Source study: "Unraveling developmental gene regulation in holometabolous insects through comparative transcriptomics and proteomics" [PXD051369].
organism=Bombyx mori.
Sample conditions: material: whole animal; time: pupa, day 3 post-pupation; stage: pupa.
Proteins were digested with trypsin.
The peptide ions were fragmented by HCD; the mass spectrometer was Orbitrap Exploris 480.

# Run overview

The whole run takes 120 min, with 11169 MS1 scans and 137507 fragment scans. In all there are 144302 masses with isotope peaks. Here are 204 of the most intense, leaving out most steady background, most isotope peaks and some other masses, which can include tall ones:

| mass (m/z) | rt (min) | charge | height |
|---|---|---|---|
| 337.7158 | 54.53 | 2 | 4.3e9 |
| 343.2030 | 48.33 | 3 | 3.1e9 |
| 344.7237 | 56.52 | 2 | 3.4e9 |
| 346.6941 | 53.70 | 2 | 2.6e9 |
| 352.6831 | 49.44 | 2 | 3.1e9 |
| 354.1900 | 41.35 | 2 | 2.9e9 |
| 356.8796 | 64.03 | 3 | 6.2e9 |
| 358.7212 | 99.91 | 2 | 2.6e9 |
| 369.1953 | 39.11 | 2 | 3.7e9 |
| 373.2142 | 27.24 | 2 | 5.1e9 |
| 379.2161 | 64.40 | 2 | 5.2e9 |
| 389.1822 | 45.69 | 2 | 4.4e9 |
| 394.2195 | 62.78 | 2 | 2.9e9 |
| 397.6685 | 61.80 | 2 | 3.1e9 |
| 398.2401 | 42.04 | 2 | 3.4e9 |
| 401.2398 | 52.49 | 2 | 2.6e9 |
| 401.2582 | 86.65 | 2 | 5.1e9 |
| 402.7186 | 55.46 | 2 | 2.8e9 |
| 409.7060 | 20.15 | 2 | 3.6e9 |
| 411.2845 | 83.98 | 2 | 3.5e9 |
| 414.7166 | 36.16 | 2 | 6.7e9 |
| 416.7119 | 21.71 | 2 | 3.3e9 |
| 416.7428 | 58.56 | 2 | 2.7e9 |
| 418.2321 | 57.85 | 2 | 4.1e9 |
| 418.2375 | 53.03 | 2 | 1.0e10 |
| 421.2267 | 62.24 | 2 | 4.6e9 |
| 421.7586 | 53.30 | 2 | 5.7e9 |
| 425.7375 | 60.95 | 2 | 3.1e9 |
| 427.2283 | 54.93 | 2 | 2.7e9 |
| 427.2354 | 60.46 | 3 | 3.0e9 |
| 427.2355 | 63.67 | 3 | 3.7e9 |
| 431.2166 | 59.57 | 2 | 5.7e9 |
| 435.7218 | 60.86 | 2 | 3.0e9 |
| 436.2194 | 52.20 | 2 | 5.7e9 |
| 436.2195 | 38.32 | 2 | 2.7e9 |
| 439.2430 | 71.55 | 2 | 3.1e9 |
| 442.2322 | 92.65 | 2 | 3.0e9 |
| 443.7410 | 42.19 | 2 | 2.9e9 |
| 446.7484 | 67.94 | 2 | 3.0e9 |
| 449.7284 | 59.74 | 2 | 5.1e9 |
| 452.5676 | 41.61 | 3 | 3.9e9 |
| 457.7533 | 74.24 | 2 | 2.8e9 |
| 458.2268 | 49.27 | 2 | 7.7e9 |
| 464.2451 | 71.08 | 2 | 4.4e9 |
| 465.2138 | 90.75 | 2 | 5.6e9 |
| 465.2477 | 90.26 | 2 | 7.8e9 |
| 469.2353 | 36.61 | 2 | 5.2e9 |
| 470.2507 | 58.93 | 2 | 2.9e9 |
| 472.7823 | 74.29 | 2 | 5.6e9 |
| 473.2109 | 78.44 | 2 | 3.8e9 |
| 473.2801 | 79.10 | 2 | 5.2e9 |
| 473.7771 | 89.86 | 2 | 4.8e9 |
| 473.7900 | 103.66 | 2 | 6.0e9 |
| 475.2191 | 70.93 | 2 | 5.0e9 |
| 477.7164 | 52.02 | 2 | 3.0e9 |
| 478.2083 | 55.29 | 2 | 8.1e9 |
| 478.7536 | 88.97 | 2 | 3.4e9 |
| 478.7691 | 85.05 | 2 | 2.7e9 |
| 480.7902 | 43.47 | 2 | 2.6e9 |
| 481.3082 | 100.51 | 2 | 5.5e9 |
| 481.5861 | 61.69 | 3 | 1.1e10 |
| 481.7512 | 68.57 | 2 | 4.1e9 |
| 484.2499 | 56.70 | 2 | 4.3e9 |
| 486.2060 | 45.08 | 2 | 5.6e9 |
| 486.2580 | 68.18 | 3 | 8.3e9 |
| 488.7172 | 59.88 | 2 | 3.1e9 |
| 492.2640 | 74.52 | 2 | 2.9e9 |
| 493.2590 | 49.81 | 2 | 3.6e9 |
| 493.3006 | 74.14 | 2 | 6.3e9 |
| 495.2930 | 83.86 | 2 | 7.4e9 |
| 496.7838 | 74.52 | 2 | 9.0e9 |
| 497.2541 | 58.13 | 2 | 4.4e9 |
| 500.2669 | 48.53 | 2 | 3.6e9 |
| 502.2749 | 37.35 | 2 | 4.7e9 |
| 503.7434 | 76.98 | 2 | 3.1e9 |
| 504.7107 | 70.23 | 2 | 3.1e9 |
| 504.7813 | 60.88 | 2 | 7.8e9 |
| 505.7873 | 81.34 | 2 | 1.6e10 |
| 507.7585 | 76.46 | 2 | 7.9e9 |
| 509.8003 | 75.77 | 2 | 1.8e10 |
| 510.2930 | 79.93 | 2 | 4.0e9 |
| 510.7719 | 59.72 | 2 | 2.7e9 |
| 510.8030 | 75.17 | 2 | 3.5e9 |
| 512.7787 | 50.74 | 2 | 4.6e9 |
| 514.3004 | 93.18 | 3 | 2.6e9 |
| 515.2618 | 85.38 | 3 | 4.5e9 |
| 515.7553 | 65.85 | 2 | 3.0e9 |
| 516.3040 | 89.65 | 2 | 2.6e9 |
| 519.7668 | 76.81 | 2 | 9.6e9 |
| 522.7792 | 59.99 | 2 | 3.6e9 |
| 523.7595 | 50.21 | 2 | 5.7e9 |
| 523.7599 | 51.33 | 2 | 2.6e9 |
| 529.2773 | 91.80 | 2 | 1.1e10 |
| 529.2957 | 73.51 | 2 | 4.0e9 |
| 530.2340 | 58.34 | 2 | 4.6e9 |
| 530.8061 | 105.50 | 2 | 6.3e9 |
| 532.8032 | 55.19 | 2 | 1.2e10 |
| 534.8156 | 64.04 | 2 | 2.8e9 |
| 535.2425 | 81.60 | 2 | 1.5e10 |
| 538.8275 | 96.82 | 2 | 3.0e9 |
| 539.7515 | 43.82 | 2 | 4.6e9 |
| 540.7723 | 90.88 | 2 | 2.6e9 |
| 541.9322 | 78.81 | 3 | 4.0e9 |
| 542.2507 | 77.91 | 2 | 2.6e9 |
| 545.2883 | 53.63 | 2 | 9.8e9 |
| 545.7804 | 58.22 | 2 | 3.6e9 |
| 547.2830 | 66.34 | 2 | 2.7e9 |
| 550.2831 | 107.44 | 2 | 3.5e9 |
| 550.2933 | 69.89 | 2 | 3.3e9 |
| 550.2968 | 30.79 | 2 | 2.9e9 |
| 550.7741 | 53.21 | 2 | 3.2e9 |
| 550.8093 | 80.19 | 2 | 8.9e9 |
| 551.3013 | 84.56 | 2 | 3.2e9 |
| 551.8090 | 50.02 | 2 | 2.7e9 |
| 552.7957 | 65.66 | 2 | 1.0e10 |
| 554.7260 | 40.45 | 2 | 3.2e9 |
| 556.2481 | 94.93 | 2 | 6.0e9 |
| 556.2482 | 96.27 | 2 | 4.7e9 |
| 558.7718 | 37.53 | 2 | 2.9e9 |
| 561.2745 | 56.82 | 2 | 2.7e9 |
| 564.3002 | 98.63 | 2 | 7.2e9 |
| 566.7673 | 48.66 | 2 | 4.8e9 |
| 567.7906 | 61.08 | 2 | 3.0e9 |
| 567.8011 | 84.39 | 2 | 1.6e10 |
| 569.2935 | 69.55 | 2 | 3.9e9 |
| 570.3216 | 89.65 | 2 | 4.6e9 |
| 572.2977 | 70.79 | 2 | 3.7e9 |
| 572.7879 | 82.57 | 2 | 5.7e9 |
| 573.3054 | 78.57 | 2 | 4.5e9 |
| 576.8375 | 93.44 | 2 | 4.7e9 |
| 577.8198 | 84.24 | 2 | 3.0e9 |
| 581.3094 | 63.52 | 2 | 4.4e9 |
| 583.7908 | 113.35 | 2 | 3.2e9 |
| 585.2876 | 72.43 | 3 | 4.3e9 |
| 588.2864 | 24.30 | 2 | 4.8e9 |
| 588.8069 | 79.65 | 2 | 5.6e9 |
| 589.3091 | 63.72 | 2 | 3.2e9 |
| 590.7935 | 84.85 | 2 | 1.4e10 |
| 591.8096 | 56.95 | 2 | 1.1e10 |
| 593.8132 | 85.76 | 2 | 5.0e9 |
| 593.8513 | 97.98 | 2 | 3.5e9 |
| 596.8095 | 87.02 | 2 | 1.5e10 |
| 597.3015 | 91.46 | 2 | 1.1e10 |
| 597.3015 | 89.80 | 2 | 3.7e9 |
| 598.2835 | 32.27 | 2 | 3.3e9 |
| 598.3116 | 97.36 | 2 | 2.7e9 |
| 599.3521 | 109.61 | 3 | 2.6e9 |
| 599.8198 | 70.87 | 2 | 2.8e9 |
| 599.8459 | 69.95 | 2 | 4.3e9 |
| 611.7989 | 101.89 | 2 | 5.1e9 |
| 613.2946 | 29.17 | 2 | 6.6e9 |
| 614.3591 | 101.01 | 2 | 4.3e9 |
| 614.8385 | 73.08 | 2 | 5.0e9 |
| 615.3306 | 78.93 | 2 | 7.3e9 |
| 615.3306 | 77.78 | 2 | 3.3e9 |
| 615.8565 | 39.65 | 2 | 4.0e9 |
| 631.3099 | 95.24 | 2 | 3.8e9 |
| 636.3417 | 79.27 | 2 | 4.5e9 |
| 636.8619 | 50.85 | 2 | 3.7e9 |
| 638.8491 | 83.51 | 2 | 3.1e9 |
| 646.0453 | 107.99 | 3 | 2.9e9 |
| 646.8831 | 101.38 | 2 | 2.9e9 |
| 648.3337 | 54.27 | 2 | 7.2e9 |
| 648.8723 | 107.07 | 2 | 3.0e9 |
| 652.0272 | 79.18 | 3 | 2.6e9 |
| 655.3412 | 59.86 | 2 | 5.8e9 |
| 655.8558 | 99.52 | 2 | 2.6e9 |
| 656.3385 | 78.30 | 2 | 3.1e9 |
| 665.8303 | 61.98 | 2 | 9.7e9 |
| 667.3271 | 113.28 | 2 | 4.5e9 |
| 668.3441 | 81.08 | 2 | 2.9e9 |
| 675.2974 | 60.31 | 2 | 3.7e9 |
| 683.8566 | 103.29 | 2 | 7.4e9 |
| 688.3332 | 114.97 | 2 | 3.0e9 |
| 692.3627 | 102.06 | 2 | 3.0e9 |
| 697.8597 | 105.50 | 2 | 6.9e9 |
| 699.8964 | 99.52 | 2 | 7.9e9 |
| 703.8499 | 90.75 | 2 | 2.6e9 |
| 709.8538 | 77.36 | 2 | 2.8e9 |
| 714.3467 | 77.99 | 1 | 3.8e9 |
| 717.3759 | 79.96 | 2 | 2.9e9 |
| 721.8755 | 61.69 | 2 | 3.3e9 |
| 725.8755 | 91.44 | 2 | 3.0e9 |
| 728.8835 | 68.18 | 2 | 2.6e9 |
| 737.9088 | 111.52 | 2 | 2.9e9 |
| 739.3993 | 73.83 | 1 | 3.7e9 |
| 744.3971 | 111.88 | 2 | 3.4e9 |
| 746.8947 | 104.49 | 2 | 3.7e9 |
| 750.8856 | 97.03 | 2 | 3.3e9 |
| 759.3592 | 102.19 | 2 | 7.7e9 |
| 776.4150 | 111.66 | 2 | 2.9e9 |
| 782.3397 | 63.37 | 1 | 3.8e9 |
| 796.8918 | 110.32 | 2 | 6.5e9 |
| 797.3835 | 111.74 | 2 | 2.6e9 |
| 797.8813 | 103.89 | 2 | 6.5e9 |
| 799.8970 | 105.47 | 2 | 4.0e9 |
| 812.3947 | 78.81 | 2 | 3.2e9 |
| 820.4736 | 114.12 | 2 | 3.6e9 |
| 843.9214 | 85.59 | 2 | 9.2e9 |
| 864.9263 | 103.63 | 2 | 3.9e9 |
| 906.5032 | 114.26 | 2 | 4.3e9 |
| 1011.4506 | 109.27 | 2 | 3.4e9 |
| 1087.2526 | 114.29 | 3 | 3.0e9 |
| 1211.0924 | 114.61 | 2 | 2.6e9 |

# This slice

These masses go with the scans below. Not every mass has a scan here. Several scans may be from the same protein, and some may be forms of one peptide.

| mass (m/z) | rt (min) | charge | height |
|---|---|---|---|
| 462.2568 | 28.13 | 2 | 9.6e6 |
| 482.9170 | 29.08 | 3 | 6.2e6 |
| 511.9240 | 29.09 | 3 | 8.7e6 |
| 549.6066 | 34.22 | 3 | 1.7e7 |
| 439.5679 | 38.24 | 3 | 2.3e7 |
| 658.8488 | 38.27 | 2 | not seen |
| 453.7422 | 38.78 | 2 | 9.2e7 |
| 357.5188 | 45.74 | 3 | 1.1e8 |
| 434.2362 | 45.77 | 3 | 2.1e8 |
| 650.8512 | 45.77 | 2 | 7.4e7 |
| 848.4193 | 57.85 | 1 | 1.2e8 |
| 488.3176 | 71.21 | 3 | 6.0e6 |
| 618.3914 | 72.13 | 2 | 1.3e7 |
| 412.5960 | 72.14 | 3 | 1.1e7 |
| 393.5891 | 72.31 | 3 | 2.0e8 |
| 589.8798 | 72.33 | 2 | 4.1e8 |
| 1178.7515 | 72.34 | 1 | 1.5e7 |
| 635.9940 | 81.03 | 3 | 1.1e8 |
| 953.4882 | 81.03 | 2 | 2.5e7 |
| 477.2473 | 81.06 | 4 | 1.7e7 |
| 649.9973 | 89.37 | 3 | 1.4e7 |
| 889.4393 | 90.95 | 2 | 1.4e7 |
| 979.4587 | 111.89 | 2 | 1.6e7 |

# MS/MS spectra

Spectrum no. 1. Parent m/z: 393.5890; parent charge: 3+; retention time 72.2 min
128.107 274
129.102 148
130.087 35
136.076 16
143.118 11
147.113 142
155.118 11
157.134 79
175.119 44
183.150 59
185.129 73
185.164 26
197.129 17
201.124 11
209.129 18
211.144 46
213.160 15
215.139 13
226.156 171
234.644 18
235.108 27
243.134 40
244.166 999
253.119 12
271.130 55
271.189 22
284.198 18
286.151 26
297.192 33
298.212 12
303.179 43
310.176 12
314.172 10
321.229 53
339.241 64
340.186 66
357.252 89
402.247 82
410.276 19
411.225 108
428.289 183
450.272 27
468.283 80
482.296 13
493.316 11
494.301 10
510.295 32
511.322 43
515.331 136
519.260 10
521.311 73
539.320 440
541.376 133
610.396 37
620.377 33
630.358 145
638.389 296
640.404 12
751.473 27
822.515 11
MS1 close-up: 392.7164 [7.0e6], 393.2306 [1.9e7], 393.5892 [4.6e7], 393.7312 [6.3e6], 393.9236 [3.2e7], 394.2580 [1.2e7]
Best hit: KPIEAVLAIPK (0.99)
Explained peaks: 147.113 (y1), 244.166 (y2), 357.252 (y3), 428.289 (y4), 541.376 (y5), 271.189 (y5^2), 226.156 (b2), 339.241 (b3), 468.283 (b4), 234.644 (b4^2), 539.320 (b5), 638.389 (b6), 751.473 (b7), 822.515 (b8), 129.102 (y1-H2O), 130.087 (y1-NH3), 410.276 (y4-H2O), 209.129 (b2-NH3), 321.229 (b3-H2O), 450.272 (b4-H2O), 521.311 (b5-H2O), 620.377 (b6-H2O), 511.322 (a5), 610.396 (a6), 157.134 (internal LA-CO), 183.150 (internal PI-CO), 185.129 (internal LA), 185.164 (internal VL-CO), 211.144 (internal PI), 213.160 (internal VL), 215.139 (internal IE-CO), 243.134 (internal IE), 284.198 (internal AVL), 298.212 (internal LAI), 314.172 (internal IEA), 340.186 (internal PIE), 411.225 (internal PIEA), 510.295 (internal PIEAV)

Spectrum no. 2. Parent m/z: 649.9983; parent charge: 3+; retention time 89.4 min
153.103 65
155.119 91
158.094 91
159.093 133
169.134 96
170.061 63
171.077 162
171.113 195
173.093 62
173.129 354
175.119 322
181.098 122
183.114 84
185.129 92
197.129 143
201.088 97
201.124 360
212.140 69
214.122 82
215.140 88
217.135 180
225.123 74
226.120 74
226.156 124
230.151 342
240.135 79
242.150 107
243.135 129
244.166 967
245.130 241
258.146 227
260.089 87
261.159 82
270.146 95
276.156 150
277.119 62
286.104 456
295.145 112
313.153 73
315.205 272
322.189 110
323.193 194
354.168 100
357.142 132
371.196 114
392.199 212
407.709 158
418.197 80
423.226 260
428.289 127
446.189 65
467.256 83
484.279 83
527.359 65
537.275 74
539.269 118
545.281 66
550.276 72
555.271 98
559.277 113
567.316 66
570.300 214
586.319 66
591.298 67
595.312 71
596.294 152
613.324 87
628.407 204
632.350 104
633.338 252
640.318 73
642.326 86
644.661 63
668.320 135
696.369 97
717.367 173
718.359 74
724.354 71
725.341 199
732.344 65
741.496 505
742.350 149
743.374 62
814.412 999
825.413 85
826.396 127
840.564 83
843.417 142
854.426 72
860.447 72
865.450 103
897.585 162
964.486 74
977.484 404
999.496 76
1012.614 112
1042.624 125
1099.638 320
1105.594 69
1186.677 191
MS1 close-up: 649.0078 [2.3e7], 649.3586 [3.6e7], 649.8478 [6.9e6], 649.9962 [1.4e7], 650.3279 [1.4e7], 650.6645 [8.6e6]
Best hit: (ac)-KAELEETKYPFFFEK (0.90)
Explained peaks: 276.156 (y2), 423.226 (y3), 570.300 (y4), 717.367 (y5), 814.412 (y6), 407.709 (y6^2), 977.484 (y7), 1105.594 (y8), 171.113 (b1), 242.150 (b2), 371.196 (b3), 484.279 (b4), 613.324 (b5), 742.350 (b6), 843.417 (b7), 258.146 (y2-H2O), 225.123 (b2-NH3), 354.168 (b3-NH3), 467.256 (b4-NH3), 595.312 (b5-H2O), 596.294 (b5-NH3), 724.354 (b6-H2O), 725.341 (b6-NH3), 825.413 (b7-H2O), 826.396 (b7-NH3), 559.277 (b9-NH3^2), 392.199 (internal PFF), 539.269 (internal PFFF)

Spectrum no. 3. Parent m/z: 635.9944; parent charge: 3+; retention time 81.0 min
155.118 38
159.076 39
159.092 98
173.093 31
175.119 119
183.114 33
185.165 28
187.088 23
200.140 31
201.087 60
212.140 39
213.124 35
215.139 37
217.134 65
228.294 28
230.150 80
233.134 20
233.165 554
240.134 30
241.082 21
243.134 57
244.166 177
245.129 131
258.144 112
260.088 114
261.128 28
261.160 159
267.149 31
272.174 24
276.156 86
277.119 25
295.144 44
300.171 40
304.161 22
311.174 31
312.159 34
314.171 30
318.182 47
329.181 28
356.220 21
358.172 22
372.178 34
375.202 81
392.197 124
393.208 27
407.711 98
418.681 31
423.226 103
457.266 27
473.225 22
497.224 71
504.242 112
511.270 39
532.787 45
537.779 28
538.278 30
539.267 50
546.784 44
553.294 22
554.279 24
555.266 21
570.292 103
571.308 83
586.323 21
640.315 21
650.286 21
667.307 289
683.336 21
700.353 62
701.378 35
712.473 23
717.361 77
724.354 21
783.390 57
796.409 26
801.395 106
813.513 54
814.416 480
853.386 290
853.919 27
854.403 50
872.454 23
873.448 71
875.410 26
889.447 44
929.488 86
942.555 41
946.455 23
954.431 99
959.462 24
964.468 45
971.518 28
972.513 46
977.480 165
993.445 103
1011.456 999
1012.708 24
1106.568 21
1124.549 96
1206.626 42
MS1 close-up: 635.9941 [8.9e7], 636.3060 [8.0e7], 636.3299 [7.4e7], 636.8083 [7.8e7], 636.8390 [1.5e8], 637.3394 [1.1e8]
Relative to scan 2, the neutral mass is about 42.01 Da lighter. Shared peaks include scan 2's y2, y3, y4, y5, y6, y6^2 and y7. Shifted by that mass: that scan's b2 to 200.140, b3 to 329.181, b5 to 571.308, b6 to 700.353, b7 to 801.395.
Best hit: KAELEETKYPFFFEK (0.99)
Explained peaks: 276.156 (y2), 423.226 (y3), 570.292 (y4), 717.361 (y5), 814.416 (y6), 407.711 (y6^2), 977.480 (y7), 553.294 (y8^2), 1206.626 (y9), 853.919 (y13^2), 889.447 (y14^2), 200.140 (b2), 329.181 (b3), 571.308 (b5), 700.353 (b6), 801.395 (b7), 929.488 (b8), 546.784 (b9^2), 258.144 (y2-H2O), 796.409 (y6-H2O), 959.462 (y7-H2O), 724.354 (y11-NH3^2), 183.114 (b2-NH3), 311.174 (b3-H2O), 312.159 (b3-NH3), 213.124 (b4-NH3^2), 554.279 (b5-NH3), 683.336 (b6-NH3), 783.390 (b7-H2O), 392.197 (b7-H2O^2), 537.779 (b9-H2O^2), 538.278 (b9-NH3^2), 314.171 (internal AEL), 372.178 (internal ELE), 473.225 (internal LEET), 539.267 (internal PFFF)
Likely co-fragmented peptide: FLGTWYEAER, 2+, precursor 636.31. Ions: 175.119 (y1), 261.160 (b2), 304.161 (y2), 318.182 (b3), 375.202 (y3), 504.242 (y4), 667.307 (y5), 853.386 (y6), 954.431 (y7), 1011.456 (y8)

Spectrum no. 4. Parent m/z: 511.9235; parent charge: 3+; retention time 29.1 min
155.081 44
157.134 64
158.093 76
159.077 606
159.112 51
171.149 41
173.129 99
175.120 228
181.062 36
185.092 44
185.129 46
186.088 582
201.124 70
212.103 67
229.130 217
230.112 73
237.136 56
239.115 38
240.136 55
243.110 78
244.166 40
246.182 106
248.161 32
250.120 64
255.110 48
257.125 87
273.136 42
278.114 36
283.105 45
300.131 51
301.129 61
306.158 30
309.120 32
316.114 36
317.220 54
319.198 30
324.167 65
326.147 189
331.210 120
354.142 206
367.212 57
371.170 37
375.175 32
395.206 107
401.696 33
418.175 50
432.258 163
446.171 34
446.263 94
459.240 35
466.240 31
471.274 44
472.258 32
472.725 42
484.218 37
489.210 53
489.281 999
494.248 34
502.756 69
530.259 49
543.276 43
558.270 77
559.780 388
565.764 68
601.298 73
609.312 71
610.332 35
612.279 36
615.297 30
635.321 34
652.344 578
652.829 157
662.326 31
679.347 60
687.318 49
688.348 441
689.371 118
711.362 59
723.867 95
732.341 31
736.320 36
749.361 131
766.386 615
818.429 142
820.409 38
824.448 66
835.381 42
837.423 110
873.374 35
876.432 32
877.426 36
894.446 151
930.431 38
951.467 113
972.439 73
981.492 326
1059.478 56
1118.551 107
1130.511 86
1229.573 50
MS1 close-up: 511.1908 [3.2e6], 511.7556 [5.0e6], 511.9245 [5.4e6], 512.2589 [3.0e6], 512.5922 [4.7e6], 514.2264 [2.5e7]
Best hit: SAASVHYEKDEAVK (0.99)
Explained peaks: 246.182 (y2), 317.220 (y3), 159.112 (y3^2), 446.263 (y4), 818.429 (y7), 981.492 (y8), 1118.551 (y9), 559.780 (y9^2), 609.312 (y10^2), 652.829 (y11^2), 688.348 (y12^2), 723.867 (y13^2), 159.077 (b2), 230.112 (b3), 543.276 (y5-H2O), 679.347 (y12-H2O^2), 212.103 (b3-H2O), 306.158 (internal SVH-H2O), 316.114 (internal DEA), 324.167 (internal SVH), 395.206 (internal ASVH), 558.270 (internal HYEK)

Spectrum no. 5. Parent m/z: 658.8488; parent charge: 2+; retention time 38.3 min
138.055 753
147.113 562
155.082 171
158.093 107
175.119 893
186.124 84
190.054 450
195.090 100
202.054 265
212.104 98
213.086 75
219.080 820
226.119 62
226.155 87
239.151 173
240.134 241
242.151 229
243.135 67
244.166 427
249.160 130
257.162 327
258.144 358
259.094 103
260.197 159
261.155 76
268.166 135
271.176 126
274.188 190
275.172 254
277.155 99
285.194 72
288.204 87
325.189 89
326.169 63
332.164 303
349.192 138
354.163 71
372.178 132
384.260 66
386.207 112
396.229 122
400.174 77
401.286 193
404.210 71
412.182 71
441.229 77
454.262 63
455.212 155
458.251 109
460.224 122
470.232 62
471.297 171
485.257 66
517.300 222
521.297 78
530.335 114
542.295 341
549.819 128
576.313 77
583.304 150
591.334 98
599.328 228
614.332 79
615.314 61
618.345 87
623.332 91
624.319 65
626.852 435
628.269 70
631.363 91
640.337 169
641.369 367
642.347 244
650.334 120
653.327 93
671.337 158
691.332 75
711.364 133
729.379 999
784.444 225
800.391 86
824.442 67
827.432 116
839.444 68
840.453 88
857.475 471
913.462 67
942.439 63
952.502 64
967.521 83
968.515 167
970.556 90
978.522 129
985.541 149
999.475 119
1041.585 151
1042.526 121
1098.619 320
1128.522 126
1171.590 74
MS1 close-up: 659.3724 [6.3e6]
Best hit: AM(ox)LQKPDLEQK (0.99)
Explained peaks: 147.113 (y1), 275.172 (y2), 404.210 (y3), 517.300 (y4), 729.379 (y6), 857.475 (y7), 985.541 (y8), 1098.619 (y9), 623.332 (y10^2), 219.080 (b2), 332.164 (b3), 460.224 (b4), 1042.526 (b9), 257.162 (y2-H2O), 258.144 (y2-NH3), 386.207 (y3-H2O), 711.364 (y6-H2O), 840.453 (y7-NH3), 967.521 (y8-H2O), 968.515 (y8-NH3), 591.334 (y10-CH4SO^2), 155.082 (b2-CH4SO), 268.166 (b3-CH4SO), 978.522 (b9-CH4SO), 626.852 (prec-CH4SO^2), 650.334 (prec-NH3^2), 326.169 (internal PDL), 455.212 (internal PDLE)

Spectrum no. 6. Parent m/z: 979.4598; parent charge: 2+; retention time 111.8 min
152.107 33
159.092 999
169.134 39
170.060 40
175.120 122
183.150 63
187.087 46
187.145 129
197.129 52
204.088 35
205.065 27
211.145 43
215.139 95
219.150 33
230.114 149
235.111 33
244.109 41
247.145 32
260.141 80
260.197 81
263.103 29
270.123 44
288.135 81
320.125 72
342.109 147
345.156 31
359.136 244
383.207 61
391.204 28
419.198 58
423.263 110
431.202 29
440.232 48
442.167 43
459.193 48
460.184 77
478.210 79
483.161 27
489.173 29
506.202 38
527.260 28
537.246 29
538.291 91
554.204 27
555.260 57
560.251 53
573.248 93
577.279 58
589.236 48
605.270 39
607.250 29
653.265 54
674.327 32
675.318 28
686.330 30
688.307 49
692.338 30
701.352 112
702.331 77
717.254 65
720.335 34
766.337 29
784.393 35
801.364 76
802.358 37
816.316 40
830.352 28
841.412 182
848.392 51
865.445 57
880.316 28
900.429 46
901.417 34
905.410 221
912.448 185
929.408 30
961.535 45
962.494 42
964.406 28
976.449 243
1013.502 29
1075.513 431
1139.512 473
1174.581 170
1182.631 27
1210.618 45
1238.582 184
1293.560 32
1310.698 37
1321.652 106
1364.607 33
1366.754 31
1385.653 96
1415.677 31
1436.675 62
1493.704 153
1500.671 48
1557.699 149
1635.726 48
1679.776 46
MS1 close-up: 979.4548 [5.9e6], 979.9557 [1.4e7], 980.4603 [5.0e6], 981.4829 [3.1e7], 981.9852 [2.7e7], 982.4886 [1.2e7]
Best hit: LTWGDFVYAGM(ox)YDYLK (0.99)
Explained peaks: 260.197 (y2), 423.263 (y3), 538.291 (y4), 701.352 (y5), 848.392 (y6), 905.410 (y7), 976.449 (y8), 1139.512 (y9), 1238.582 (y10), 1385.653 (y11), 1500.671 (y12), 1557.699 (y13), 215.139 (b2), 720.335 (b6), 784.393 (y6-CH4SO), 841.412 (y7-CH4SO), 912.448 (y8-CH4SO), 1075.513 (y9-CH4SO), 1174.581 (y10-CH4SO), 1321.652 (y11-CH4SO), 1436.675 (y12-CH4SO), 1493.704 (y13-CH4SO), 1679.776 (y14-CH4SO), 197.129 (b2-H2O), 383.207 (b3-H2O), 440.232 (b4-H2O), 555.260 (b5-H2O), 702.331 (b6-H2O), 187.145 (a2), 692.338 (a6), 205.065 (internal GM(ox)), 219.150 (internal FV-CO), 235.111 (internal YA), 244.109 (internal WG), 247.145 (internal FV), 260.141 (internal TW-CO), 263.103 (internal DF), 270.123 (internal TW-H2O), 288.135 (internal TW), 320.125 (internal GDF), 345.156 (internal TWG), 359.136 (internal WGD), 419.198 (internal GDFV), 460.184 (internal TWGD), 506.202 (internal WGDF), 159.092 (Imm-W)

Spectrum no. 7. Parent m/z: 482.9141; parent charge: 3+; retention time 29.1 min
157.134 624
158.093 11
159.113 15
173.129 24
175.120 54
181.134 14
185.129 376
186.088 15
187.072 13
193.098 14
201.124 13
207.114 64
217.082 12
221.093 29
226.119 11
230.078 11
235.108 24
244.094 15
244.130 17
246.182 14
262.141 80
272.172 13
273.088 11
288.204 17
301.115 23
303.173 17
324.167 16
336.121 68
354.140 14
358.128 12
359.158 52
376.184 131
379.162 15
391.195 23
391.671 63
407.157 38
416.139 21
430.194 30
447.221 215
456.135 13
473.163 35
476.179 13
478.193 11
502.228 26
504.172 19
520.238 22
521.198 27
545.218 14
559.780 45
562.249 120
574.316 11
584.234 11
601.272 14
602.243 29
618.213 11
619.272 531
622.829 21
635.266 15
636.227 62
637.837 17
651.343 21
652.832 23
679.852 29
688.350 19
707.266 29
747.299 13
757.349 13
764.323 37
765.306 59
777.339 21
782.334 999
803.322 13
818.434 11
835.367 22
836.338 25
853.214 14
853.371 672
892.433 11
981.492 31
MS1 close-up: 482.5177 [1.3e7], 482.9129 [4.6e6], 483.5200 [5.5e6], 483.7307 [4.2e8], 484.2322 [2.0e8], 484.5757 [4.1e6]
Compared with scan 4, the neutral mass is about 87.03 Da lighter. Shared peaks include scan 4's y2, y3^2, y7, y8, y9^2, y11^2 and y12^2.
Best hit: AASVHYEKDEAVK (0.70)
Explained peaks: 246.182 (y2), 159.113 (y3^2), 818.434 (y7), 981.492 (y8), 559.780 (y9^2), 652.832 (y11^2), 688.350 (y12^2)

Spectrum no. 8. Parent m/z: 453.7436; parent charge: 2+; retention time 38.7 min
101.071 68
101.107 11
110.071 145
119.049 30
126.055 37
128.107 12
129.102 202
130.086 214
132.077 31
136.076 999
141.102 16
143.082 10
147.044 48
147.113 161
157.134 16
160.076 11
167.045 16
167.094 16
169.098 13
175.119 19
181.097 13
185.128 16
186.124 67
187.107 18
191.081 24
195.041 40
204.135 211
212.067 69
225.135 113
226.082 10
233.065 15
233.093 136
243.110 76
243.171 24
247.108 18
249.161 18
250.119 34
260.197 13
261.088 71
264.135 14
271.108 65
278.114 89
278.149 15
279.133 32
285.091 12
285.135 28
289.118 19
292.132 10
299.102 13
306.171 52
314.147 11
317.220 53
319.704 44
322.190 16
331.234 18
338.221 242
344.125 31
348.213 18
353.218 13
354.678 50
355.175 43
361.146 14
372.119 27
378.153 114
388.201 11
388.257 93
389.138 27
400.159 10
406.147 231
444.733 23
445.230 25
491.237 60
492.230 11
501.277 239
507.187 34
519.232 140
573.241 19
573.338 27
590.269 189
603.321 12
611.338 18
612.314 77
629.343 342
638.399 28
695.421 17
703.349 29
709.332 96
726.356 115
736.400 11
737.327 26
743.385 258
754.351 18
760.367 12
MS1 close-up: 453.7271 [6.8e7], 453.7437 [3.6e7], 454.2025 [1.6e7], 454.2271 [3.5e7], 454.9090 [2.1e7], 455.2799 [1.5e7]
Best hit: N(-nh3)NGHIALGK (0.35); or NN(-nh3)GHIALGK (0.35)
Localization is not certain.
Explained peaks (best match): 147.113 (y1), 204.135 (y2), 317.220 (y3), 388.257 (y4), 638.399 (y6), 319.704 (y6^2), 695.421 (y7), 348.213 (y7^2), 212.067 (b2), 406.147 (b4), 519.232 (b5), 590.269 (b6), 703.349 (b7), 760.367 (b8), 129.102 (y1-H2O), 130.086 (y1-NH3), 186.124 (y2-H2O), 187.107 (y2-NH3), 195.041 (b2-NH3), 573.241 (b6-NH3), 378.153 (a4), 491.237 (a5), 445.230 (prec-NH3^2), 322.190 (internal HIA), 101.107 (Imm-K), 110.071 (Imm-H)

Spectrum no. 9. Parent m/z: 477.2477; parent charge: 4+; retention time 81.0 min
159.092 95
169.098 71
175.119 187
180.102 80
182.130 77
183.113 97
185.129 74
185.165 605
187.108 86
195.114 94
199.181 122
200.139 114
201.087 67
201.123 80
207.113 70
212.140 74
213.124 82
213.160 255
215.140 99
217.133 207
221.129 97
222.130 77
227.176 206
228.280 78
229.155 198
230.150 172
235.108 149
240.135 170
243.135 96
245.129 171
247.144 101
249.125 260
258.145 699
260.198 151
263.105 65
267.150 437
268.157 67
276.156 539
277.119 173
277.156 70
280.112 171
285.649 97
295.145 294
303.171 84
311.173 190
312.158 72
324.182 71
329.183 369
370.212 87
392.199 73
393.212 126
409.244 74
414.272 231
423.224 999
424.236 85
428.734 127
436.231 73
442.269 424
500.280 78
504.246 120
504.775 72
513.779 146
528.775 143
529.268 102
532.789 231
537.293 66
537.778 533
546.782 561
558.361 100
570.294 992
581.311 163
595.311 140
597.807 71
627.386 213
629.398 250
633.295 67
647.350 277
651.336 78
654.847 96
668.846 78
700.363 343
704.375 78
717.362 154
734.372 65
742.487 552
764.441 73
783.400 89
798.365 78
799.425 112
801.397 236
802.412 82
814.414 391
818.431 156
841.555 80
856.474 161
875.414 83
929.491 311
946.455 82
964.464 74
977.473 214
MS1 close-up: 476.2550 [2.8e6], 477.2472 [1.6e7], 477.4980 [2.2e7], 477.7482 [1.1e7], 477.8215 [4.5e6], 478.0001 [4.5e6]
Same neutral mass as scan 3, at another charge and at about the same time. Recurring here: scan 3's b8, b9^2, y2, y3, y4, y5, y6 and y7.
Best hit: KAELEETKYPFFFEK (0.99)
Explained peaks: 276.156 (y2), 423.224 (y3), 570.294 (y4), 285.649 (y4^2), 717.362 (y5), 814.414 (y6), 977.473 (y7), 200.139 (b2), 329.183 (b3), 442.269 (b4), 801.397 (b7), 929.491 (b8), 546.782 (b9^2), 595.311 (b10^2), 668.846 (b11^2), 258.145 (y2-H2O), 182.130 (b2-H2O), 183.113 (b2-NH3), 311.173 (b3-H2O), 312.158 (b3-NH3), 213.124 (b4-NH3^2), 277.156 (b5-H2O^2), 783.400 (b7-H2O), 392.199 (b7-H2O^2), 537.778 (b9-H2O^2), 414.272 (a4), 201.087 (internal AE), 212.140 (internal TK-H2O), 215.140 (internal EL-CO), 217.133 (internal PF-CO), 230.150 (internal TK), 243.135 (internal EL), 245.129 (internal PF), 249.125 (internal FE-CO), 267.150 (internal FF-CO), 277.119 (internal FE), 295.145 (internal FF), 393.212 (internal TKY)

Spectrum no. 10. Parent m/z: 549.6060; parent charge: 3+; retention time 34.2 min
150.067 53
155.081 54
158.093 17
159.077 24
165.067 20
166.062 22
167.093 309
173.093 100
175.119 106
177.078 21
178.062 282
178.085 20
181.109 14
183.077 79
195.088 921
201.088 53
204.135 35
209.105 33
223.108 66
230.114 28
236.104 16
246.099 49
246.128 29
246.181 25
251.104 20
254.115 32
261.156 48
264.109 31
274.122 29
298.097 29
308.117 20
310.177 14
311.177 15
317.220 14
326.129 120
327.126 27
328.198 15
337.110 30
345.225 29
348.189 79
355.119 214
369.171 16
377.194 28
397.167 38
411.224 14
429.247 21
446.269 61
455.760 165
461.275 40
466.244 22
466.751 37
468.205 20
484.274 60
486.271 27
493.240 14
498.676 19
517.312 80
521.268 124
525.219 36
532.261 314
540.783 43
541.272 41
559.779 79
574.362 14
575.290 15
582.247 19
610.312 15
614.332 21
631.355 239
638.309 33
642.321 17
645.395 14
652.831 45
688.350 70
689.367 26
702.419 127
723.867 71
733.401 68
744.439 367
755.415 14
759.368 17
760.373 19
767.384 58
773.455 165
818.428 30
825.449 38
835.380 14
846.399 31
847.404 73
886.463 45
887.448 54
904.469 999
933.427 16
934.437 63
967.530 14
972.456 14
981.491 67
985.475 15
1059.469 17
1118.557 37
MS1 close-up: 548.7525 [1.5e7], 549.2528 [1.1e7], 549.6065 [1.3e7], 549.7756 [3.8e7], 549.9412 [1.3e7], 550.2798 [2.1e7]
Best hit: (ac)-ASAASVHYEKDEAVK (0.40)
Explained peaks: 246.181 (y2), 317.220 (y3), 818.428 (y7), 981.491 (y8), 1118.557 (y9), 559.779 (y9^2), 652.831 (y11^2), 688.350 (y12^2), 723.867 (y13^2), 767.384 (y14^2), 201.088 (b2), 183.077 (b2-H2O), 254.115 (b3-H2O), 173.093 (a2)

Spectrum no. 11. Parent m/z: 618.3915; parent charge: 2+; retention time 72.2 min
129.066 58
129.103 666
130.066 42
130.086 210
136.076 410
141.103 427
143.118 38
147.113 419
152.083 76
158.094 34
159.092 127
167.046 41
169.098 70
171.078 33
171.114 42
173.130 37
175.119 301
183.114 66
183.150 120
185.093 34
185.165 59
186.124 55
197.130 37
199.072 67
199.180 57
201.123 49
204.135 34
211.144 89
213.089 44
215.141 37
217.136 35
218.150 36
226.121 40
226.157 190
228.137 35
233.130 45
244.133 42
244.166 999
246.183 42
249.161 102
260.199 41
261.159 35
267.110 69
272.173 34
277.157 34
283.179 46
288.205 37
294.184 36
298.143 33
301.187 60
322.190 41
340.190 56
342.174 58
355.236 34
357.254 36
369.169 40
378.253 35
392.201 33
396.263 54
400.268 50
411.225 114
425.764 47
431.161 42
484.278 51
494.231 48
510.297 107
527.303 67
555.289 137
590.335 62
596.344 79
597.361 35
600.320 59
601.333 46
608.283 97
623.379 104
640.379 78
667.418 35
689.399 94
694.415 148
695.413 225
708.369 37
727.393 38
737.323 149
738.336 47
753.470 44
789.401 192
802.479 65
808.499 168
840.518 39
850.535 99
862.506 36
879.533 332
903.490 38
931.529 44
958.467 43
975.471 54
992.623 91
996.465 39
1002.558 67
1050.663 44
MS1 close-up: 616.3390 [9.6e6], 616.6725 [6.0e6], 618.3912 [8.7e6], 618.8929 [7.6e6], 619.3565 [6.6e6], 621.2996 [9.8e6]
Compared with scan 1, the neutral mass is about 57.02 Da heavier. Recurring here: that scan's y1, y2 and y3. Shifted by that mass: that scan's b2 to 283.179, b3 to 396.263, b5 to 596.344, b6 to 695.413, b7 to 808.499.
Best hit: K(cam)PIEAVLAIPK (0.85)
Explained peaks: 147.113 (y1), 244.166 (y2), 357.254 (y3), 840.518 (y8), 1050.663 (y10), 283.179 (b2), 396.263 (b3), 596.344 (b5), 695.413 (b6), 808.499 (b7), 879.533 (b8), 992.623 (b9), 129.103 (y1-H2O), 130.086 (y1-NH3), 226.157 (y2-H2O), 378.253 (b3-H2O), 862.506 (b8-NH3), 667.418 (a6), 340.190 (internal PIE), 355.236 (internal AVLA), 411.225 (internal PIEA), 510.297 (internal PIEAV), 623.379 (internal PIEAVL)

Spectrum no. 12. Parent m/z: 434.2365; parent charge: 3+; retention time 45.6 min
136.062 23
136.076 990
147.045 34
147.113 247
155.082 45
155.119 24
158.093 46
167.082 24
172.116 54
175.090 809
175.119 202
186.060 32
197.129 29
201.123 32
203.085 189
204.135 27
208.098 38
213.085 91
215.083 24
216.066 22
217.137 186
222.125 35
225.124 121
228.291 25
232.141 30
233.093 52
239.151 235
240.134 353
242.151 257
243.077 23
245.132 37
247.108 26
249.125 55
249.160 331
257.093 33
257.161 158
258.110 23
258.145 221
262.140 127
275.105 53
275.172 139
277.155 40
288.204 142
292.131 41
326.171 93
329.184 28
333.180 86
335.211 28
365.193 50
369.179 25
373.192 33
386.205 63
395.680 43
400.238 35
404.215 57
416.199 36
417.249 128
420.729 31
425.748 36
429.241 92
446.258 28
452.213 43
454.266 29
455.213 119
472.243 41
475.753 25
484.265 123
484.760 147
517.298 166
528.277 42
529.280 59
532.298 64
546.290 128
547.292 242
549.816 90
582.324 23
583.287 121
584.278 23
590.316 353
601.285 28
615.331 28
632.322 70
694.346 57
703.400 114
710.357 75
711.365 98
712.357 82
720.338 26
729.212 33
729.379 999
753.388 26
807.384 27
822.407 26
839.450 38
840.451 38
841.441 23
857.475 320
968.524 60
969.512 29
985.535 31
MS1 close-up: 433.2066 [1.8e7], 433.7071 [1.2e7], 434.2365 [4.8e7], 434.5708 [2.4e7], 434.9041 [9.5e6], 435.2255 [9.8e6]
Compared with scan 5, the neutral mass is about 16.00 Da lighter. Recurring here: that scan's y1, y2, y3, y4, y6, y7 and y8. Moved by the same mass, divided by the ion's charge: scan 5's b2 to 203.085, y10^2 to 615.331.
Best hit: AMLQKPDLEQK (0.99)
Explained peaks: 147.113 (y1), 275.172 (y2), 404.215 (y3), 517.298 (y4), 632.322 (y5), 729.379 (y6), 365.193 (y6^2), 857.475 (y7), 429.241 (y7^2), 985.535 (y8), 329.184 (y8^3), 549.816 (y9^2), 615.331 (y10^2), 203.085 (b2), 257.161 (y2-H2O), 258.145 (y2-NH3), 386.205 (y3-H2O), 711.365 (y6-H2O), 712.357 (y6-NH3), 840.451 (y7-NH3), 420.729 (y7-NH3^2), 484.265 (y8-H2O^2), 484.760 (y8-NH3^2), 175.090 (a2), 326.171 (internal PDL), 373.192 (internal MLQ), 454.266 (internal KPDL), 455.213 (internal PDLE)

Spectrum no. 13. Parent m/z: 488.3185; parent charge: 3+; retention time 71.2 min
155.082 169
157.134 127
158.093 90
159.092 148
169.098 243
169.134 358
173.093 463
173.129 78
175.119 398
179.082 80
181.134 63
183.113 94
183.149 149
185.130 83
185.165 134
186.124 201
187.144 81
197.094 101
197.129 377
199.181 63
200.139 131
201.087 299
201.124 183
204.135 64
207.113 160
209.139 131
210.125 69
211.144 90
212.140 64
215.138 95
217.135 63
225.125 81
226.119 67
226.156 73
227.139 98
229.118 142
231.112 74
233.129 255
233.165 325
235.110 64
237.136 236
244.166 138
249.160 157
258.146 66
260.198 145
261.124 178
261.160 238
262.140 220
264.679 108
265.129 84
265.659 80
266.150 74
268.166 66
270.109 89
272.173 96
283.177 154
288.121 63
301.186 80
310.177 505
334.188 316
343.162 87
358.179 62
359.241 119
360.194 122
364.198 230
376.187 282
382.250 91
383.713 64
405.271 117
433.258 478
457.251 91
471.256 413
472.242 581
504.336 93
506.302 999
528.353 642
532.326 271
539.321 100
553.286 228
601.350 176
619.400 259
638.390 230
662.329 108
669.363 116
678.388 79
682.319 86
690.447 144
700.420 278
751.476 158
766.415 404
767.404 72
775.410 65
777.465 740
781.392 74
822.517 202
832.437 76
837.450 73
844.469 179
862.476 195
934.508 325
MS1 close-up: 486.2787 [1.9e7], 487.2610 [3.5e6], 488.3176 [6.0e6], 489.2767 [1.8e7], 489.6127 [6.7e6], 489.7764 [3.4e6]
Best hit: no reliable match

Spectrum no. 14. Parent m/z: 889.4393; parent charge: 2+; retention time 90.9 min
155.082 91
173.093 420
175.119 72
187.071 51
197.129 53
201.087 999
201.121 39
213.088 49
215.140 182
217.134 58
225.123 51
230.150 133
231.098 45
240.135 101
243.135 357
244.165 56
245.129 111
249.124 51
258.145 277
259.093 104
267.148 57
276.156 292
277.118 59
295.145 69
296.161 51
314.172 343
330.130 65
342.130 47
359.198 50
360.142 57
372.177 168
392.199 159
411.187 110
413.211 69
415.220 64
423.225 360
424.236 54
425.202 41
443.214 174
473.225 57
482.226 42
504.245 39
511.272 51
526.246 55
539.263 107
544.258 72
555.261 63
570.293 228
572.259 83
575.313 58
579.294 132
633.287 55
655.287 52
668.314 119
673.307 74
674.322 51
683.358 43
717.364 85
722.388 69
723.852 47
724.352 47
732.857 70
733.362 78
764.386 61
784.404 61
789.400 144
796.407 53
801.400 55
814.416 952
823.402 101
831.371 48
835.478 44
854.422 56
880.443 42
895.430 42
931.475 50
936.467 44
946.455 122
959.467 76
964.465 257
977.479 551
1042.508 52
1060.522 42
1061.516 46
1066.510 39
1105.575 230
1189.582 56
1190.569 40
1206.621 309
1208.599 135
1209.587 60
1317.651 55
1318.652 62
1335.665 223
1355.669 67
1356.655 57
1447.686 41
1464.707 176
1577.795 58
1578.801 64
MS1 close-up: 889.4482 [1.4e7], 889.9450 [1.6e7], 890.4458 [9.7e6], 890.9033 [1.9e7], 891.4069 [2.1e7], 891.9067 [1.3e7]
Relative to scan 3, this peptide measures about 128.10 Da lighter. Recurring here: that scan's y2, y3, y4, y5, y6, y7 and y9. Moved by the same mass: that scan's b3 to 201.087 (b2 here), b5 to 443.214 (b4 here), b6 to 572.259 (b5 here), b7 to 673.307 (b6 here), b8 to 801.400 (b7 here).
Best hit: AELEETKYPFFFEK (0.99)
Explained peaks: 276.156 (y2), 423.225 (y3), 570.293 (y4), 717.364 (y5), 814.416 (y6), 977.479 (y7), 1105.575 (y8), 1206.621 (y9), 1335.665 (y10), 1464.707 (y11), 732.857 (y11^2), 1577.795 (y12), 789.400 (y12^2), 201.087 (b2), 314.172 (b3), 443.214 (b4), 572.259 (b5), 673.307 (b6), 801.400 (b7), 964.465 (b8), 1061.516 (b9), 258.145 (y2-H2O), 796.407 (y6-H2O), 959.467 (y7-H2O), 1317.651 (y10-H2O), 1447.686 (y11-NH3), 723.852 (y11-H2O^2), 296.161 (b3-H2O), 425.202 (b4-H2O), 392.199 (b7-H2O^2), 946.455 (b8-H2O), 1190.569 (b10-H2O), 173.093 (a2), 415.220 (a4), 544.258 (a5), 936.467 (a8), 880.443 (prec-H2O^2), 213.088 (internal ET-H2O), 215.140 (internal EL-CO), 217.134 (internal PF-CO), 225.123 (internal EL-H2O), 230.150 (internal TK), 231.098 (internal ET), 243.135 (internal EL), 245.129 (internal PF), 249.124 (internal FE-CO), 259.093 (internal EE), 267.148 (internal FF-CO), 277.118 (internal FE), 295.145 (internal FF), 342.130 (internal EET-H2O), 360.142 (internal EET), 372.177 (internal ELE), 473.225 (internal LEET), 539.263 (internal PFFF), 555.261 (internal YPFF), 668.314 (internal PFFFE), 724.352 (y11-H2O^2 iso1), 733.362 (y11^2 iso1), 1318.652 (y10-H2O iso1), 1578.801 (y12 iso1)

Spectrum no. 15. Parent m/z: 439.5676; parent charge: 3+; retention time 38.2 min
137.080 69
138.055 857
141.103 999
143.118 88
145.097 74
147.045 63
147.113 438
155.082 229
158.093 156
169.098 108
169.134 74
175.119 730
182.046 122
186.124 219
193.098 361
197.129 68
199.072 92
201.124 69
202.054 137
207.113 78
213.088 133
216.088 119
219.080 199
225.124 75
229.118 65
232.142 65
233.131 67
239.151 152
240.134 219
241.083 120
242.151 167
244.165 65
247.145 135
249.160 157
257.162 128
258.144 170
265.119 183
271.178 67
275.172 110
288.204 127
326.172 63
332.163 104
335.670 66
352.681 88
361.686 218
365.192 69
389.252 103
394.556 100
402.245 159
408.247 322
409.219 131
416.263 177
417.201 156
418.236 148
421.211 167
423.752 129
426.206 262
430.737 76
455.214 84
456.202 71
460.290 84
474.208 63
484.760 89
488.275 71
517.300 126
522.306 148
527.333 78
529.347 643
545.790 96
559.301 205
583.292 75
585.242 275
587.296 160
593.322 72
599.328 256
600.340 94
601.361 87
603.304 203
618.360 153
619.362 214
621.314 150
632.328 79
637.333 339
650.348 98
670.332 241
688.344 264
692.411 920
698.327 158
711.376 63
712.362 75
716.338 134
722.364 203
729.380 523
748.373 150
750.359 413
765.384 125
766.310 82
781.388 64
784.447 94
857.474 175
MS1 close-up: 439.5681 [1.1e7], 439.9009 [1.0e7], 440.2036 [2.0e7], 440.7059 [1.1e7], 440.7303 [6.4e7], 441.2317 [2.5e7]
Same neutral mass as scan 5, in a different charge state and at about the same time. Shared peaks include that scan's b2, b3, y1, y2, y4, y6 and y7.
Best hit: AM(ox)LQKPDLEQK (0.90)
Explained peaks: 147.113 (y1), 275.172 (y2), 517.300 (y4), 632.328 (y5), 729.380 (y6), 365.192 (y6^2), 857.474 (y7), 219.080 (b2), 332.163 (b3), 257.162 (y2-H2O), 258.144 (y2-NH3), 711.376 (y6-H2O), 484.760 (y8-NH3^2), 155.082 (b2-CH4SO), 418.236 (prec-CH4SO^3)

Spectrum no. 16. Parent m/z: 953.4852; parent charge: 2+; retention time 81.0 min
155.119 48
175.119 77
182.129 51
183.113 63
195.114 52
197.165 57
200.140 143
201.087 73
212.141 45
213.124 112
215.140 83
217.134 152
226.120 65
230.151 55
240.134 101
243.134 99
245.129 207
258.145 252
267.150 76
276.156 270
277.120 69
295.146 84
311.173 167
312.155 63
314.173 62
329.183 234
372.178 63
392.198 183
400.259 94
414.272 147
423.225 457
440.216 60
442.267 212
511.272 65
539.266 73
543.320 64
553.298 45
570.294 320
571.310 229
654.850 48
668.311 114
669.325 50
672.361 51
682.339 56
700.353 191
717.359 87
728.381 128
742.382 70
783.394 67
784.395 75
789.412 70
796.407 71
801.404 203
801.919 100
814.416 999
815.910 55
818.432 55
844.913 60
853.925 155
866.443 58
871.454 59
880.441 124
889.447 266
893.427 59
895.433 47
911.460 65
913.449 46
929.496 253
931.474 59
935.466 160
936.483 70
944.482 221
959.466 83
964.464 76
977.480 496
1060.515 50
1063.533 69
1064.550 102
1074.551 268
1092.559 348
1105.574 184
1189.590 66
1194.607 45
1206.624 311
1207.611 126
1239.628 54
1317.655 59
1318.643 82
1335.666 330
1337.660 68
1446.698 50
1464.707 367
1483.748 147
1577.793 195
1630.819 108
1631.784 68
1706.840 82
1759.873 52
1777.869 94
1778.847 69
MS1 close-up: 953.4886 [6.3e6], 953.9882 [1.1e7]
The same neutral mass as scan 3, in a different charge state and at about the same time. Recurring here: scan 3's y3, y4, y5, y6, y7, y9, y13^2 and y14^2.
Best hit: KAELEETKYPFFFEK (0.99)
Explained peaks: 276.156 (y2), 423.225 (y3), 570.294 (y4), 717.359 (y5), 814.416 (y6), 977.480 (y7), 1105.574 (y8), 1206.624 (y9), 1335.666 (y10), 1464.707 (y11), 1577.793 (y12), 1706.840 (y13), 853.925 (y13^2), 1777.869 (y14), 889.447 (y14^2), 200.140 (b2), 329.183 (b3), 442.267 (b4), 571.310 (b5), 700.353 (b6), 801.404 (b7), 929.496 (b8), 1092.559 (b9), 1483.748 (b12), 742.382 (b12^2), 1630.819 (b13), 815.910 (b13^2), 1759.873 (b14), 880.441 (b14^2), 258.145 (y2-H2O), 796.407 (y6-H2O), 959.466 (y7-H2O), 1317.655 (y10-H2O), 1446.698 (y11-H2O), 844.913 (y13-H2O^2), 182.129 (b2-H2O), 183.113 (b2-NH3), 311.173 (b3-H2O), 312.155 (b3-NH3), 682.339 (b6-H2O), 783.394 (b7-H2O), 392.198 (b7-H2O^2), 1074.551 (b9-H2O), 414.272 (a4), 672.361 (a6), 944.482 (prec-H2O^2), 201.087 (internal AE), 212.141 (internal TK-H2O), 215.140 (internal EL-CO), 217.134 (internal PF-CO), 230.151 (internal TK), 243.134 (internal EL), 245.129 (internal PF), 267.150 (internal FF-CO), 277.120 (internal FE), 295.146 (internal FF), 314.173 (internal AEL), 372.178 (internal ELE), 539.266 (internal PFFF), 668.311 (internal PFFFE)

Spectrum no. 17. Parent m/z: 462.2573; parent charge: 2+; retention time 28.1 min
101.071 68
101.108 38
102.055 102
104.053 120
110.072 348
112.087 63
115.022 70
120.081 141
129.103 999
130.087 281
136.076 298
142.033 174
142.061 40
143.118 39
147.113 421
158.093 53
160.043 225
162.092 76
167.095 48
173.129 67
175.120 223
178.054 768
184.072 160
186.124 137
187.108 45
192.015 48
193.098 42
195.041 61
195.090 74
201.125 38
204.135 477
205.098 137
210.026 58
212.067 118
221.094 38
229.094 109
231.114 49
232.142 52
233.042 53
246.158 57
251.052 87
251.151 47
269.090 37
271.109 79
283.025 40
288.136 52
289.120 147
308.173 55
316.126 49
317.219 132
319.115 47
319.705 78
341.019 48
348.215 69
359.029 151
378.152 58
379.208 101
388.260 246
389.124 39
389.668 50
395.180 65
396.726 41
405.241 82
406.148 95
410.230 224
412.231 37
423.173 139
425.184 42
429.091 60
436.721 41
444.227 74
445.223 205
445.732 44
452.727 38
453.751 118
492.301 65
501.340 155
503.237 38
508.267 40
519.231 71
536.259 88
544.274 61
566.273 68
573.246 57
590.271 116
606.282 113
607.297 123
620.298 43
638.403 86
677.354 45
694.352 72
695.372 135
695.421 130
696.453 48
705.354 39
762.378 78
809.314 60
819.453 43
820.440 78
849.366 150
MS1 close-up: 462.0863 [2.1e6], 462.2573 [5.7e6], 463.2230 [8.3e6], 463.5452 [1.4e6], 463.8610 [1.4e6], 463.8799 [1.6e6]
Best hit: NNGHIALGK (0.99)
Explained peaks: 147.113 (y1), 204.135 (y2), 317.219 (y3), 388.260 (y4), 501.340 (y5), 638.403 (y6), 319.705 (y6^2), 695.421 (y7), 348.215 (y7^2), 405.241 (y8^2), 229.094 (b2), 423.173 (b4), 536.259 (b5), 607.297 (b6), 129.103 (y1-H2O), 130.087 (y1-NH3), 186.124 (y2-H2O), 187.108 (y2-NH3), 396.726 (y8-NH3^2), 212.067 (b2-NH3), 269.090 (b3-NH3), 406.148 (b4-NH3), 519.231 (b5-NH3), 590.271 (b6-NH3), 395.180 (a4), 508.267 (a5), 308.173 (internal GHI), 379.208 (internal GHIA), 101.108 (Imm-K), 110.072 (Imm-H)

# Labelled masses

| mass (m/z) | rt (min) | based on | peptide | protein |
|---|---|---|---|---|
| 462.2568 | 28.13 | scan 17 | NNGHIALGK | GST sigma |
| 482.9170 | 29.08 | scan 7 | AASVHYEKDEAVK (uncertain) | GST sigma, if the peptide is right |
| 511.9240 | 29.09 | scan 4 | SAASVHYEKDEAVK | GST sigma |
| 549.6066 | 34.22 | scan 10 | (ac)-ASAASVHYEKDEAVK (only a guess) | GST sigma, if the peptide is right |
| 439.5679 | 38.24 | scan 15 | AM(ox)LQKPDLEQK | GST sigma |
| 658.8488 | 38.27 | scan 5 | AM(ox)LQKPDLEQK | GST sigma |
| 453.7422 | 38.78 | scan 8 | N(-nh3)NGHIALGK (only a guess) | GST sigma, if the peptide is right |
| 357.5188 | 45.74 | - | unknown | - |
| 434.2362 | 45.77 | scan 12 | AMLQKPDLEQK | GST sigma |
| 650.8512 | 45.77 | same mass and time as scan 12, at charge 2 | AMLQKPDLEQK | GST sigma |
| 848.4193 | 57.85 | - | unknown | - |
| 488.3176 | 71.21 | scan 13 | unknown | - |
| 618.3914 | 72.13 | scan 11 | K(cam)PIEAVLAIPK | GST sigma |
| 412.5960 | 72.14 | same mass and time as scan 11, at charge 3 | K(cam)PIEAVLAIPK | GST sigma |
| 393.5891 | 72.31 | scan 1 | KPIEAVLAIPK | GST sigma |
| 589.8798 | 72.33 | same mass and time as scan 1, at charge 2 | KPIEAVLAIPK | GST sigma |
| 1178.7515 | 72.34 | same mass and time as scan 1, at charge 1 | KPIEAVLAIPK | GST sigma |
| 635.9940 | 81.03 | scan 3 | KAELEETKYPFFFEK | GST sigma |
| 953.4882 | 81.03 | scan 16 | KAELEETKYPFFFEK | GST sigma |
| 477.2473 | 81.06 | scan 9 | KAELEETKYPFFFEK | GST sigma |
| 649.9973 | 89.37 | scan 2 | (ac)-KAELEETKYPFFFEK | GST sigma |
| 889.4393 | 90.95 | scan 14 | AELEETKYPFFFEK | GST sigma |
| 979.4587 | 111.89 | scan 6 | LTWGDFVYAGM(ox)YDYLK | GST sigma |

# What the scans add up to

- Scans 1, 2, 3, 4, 5, 6, 9, 11, 12, 14, 15, 16 and 17: 7 peptides of glutathione transferase (GST sigma, Q5CCJ4). These scans cover residues 101-114, 118-132, 140-175 and 181-191 of its 204 residues. Scans 7, 8 and 10 may belong here too.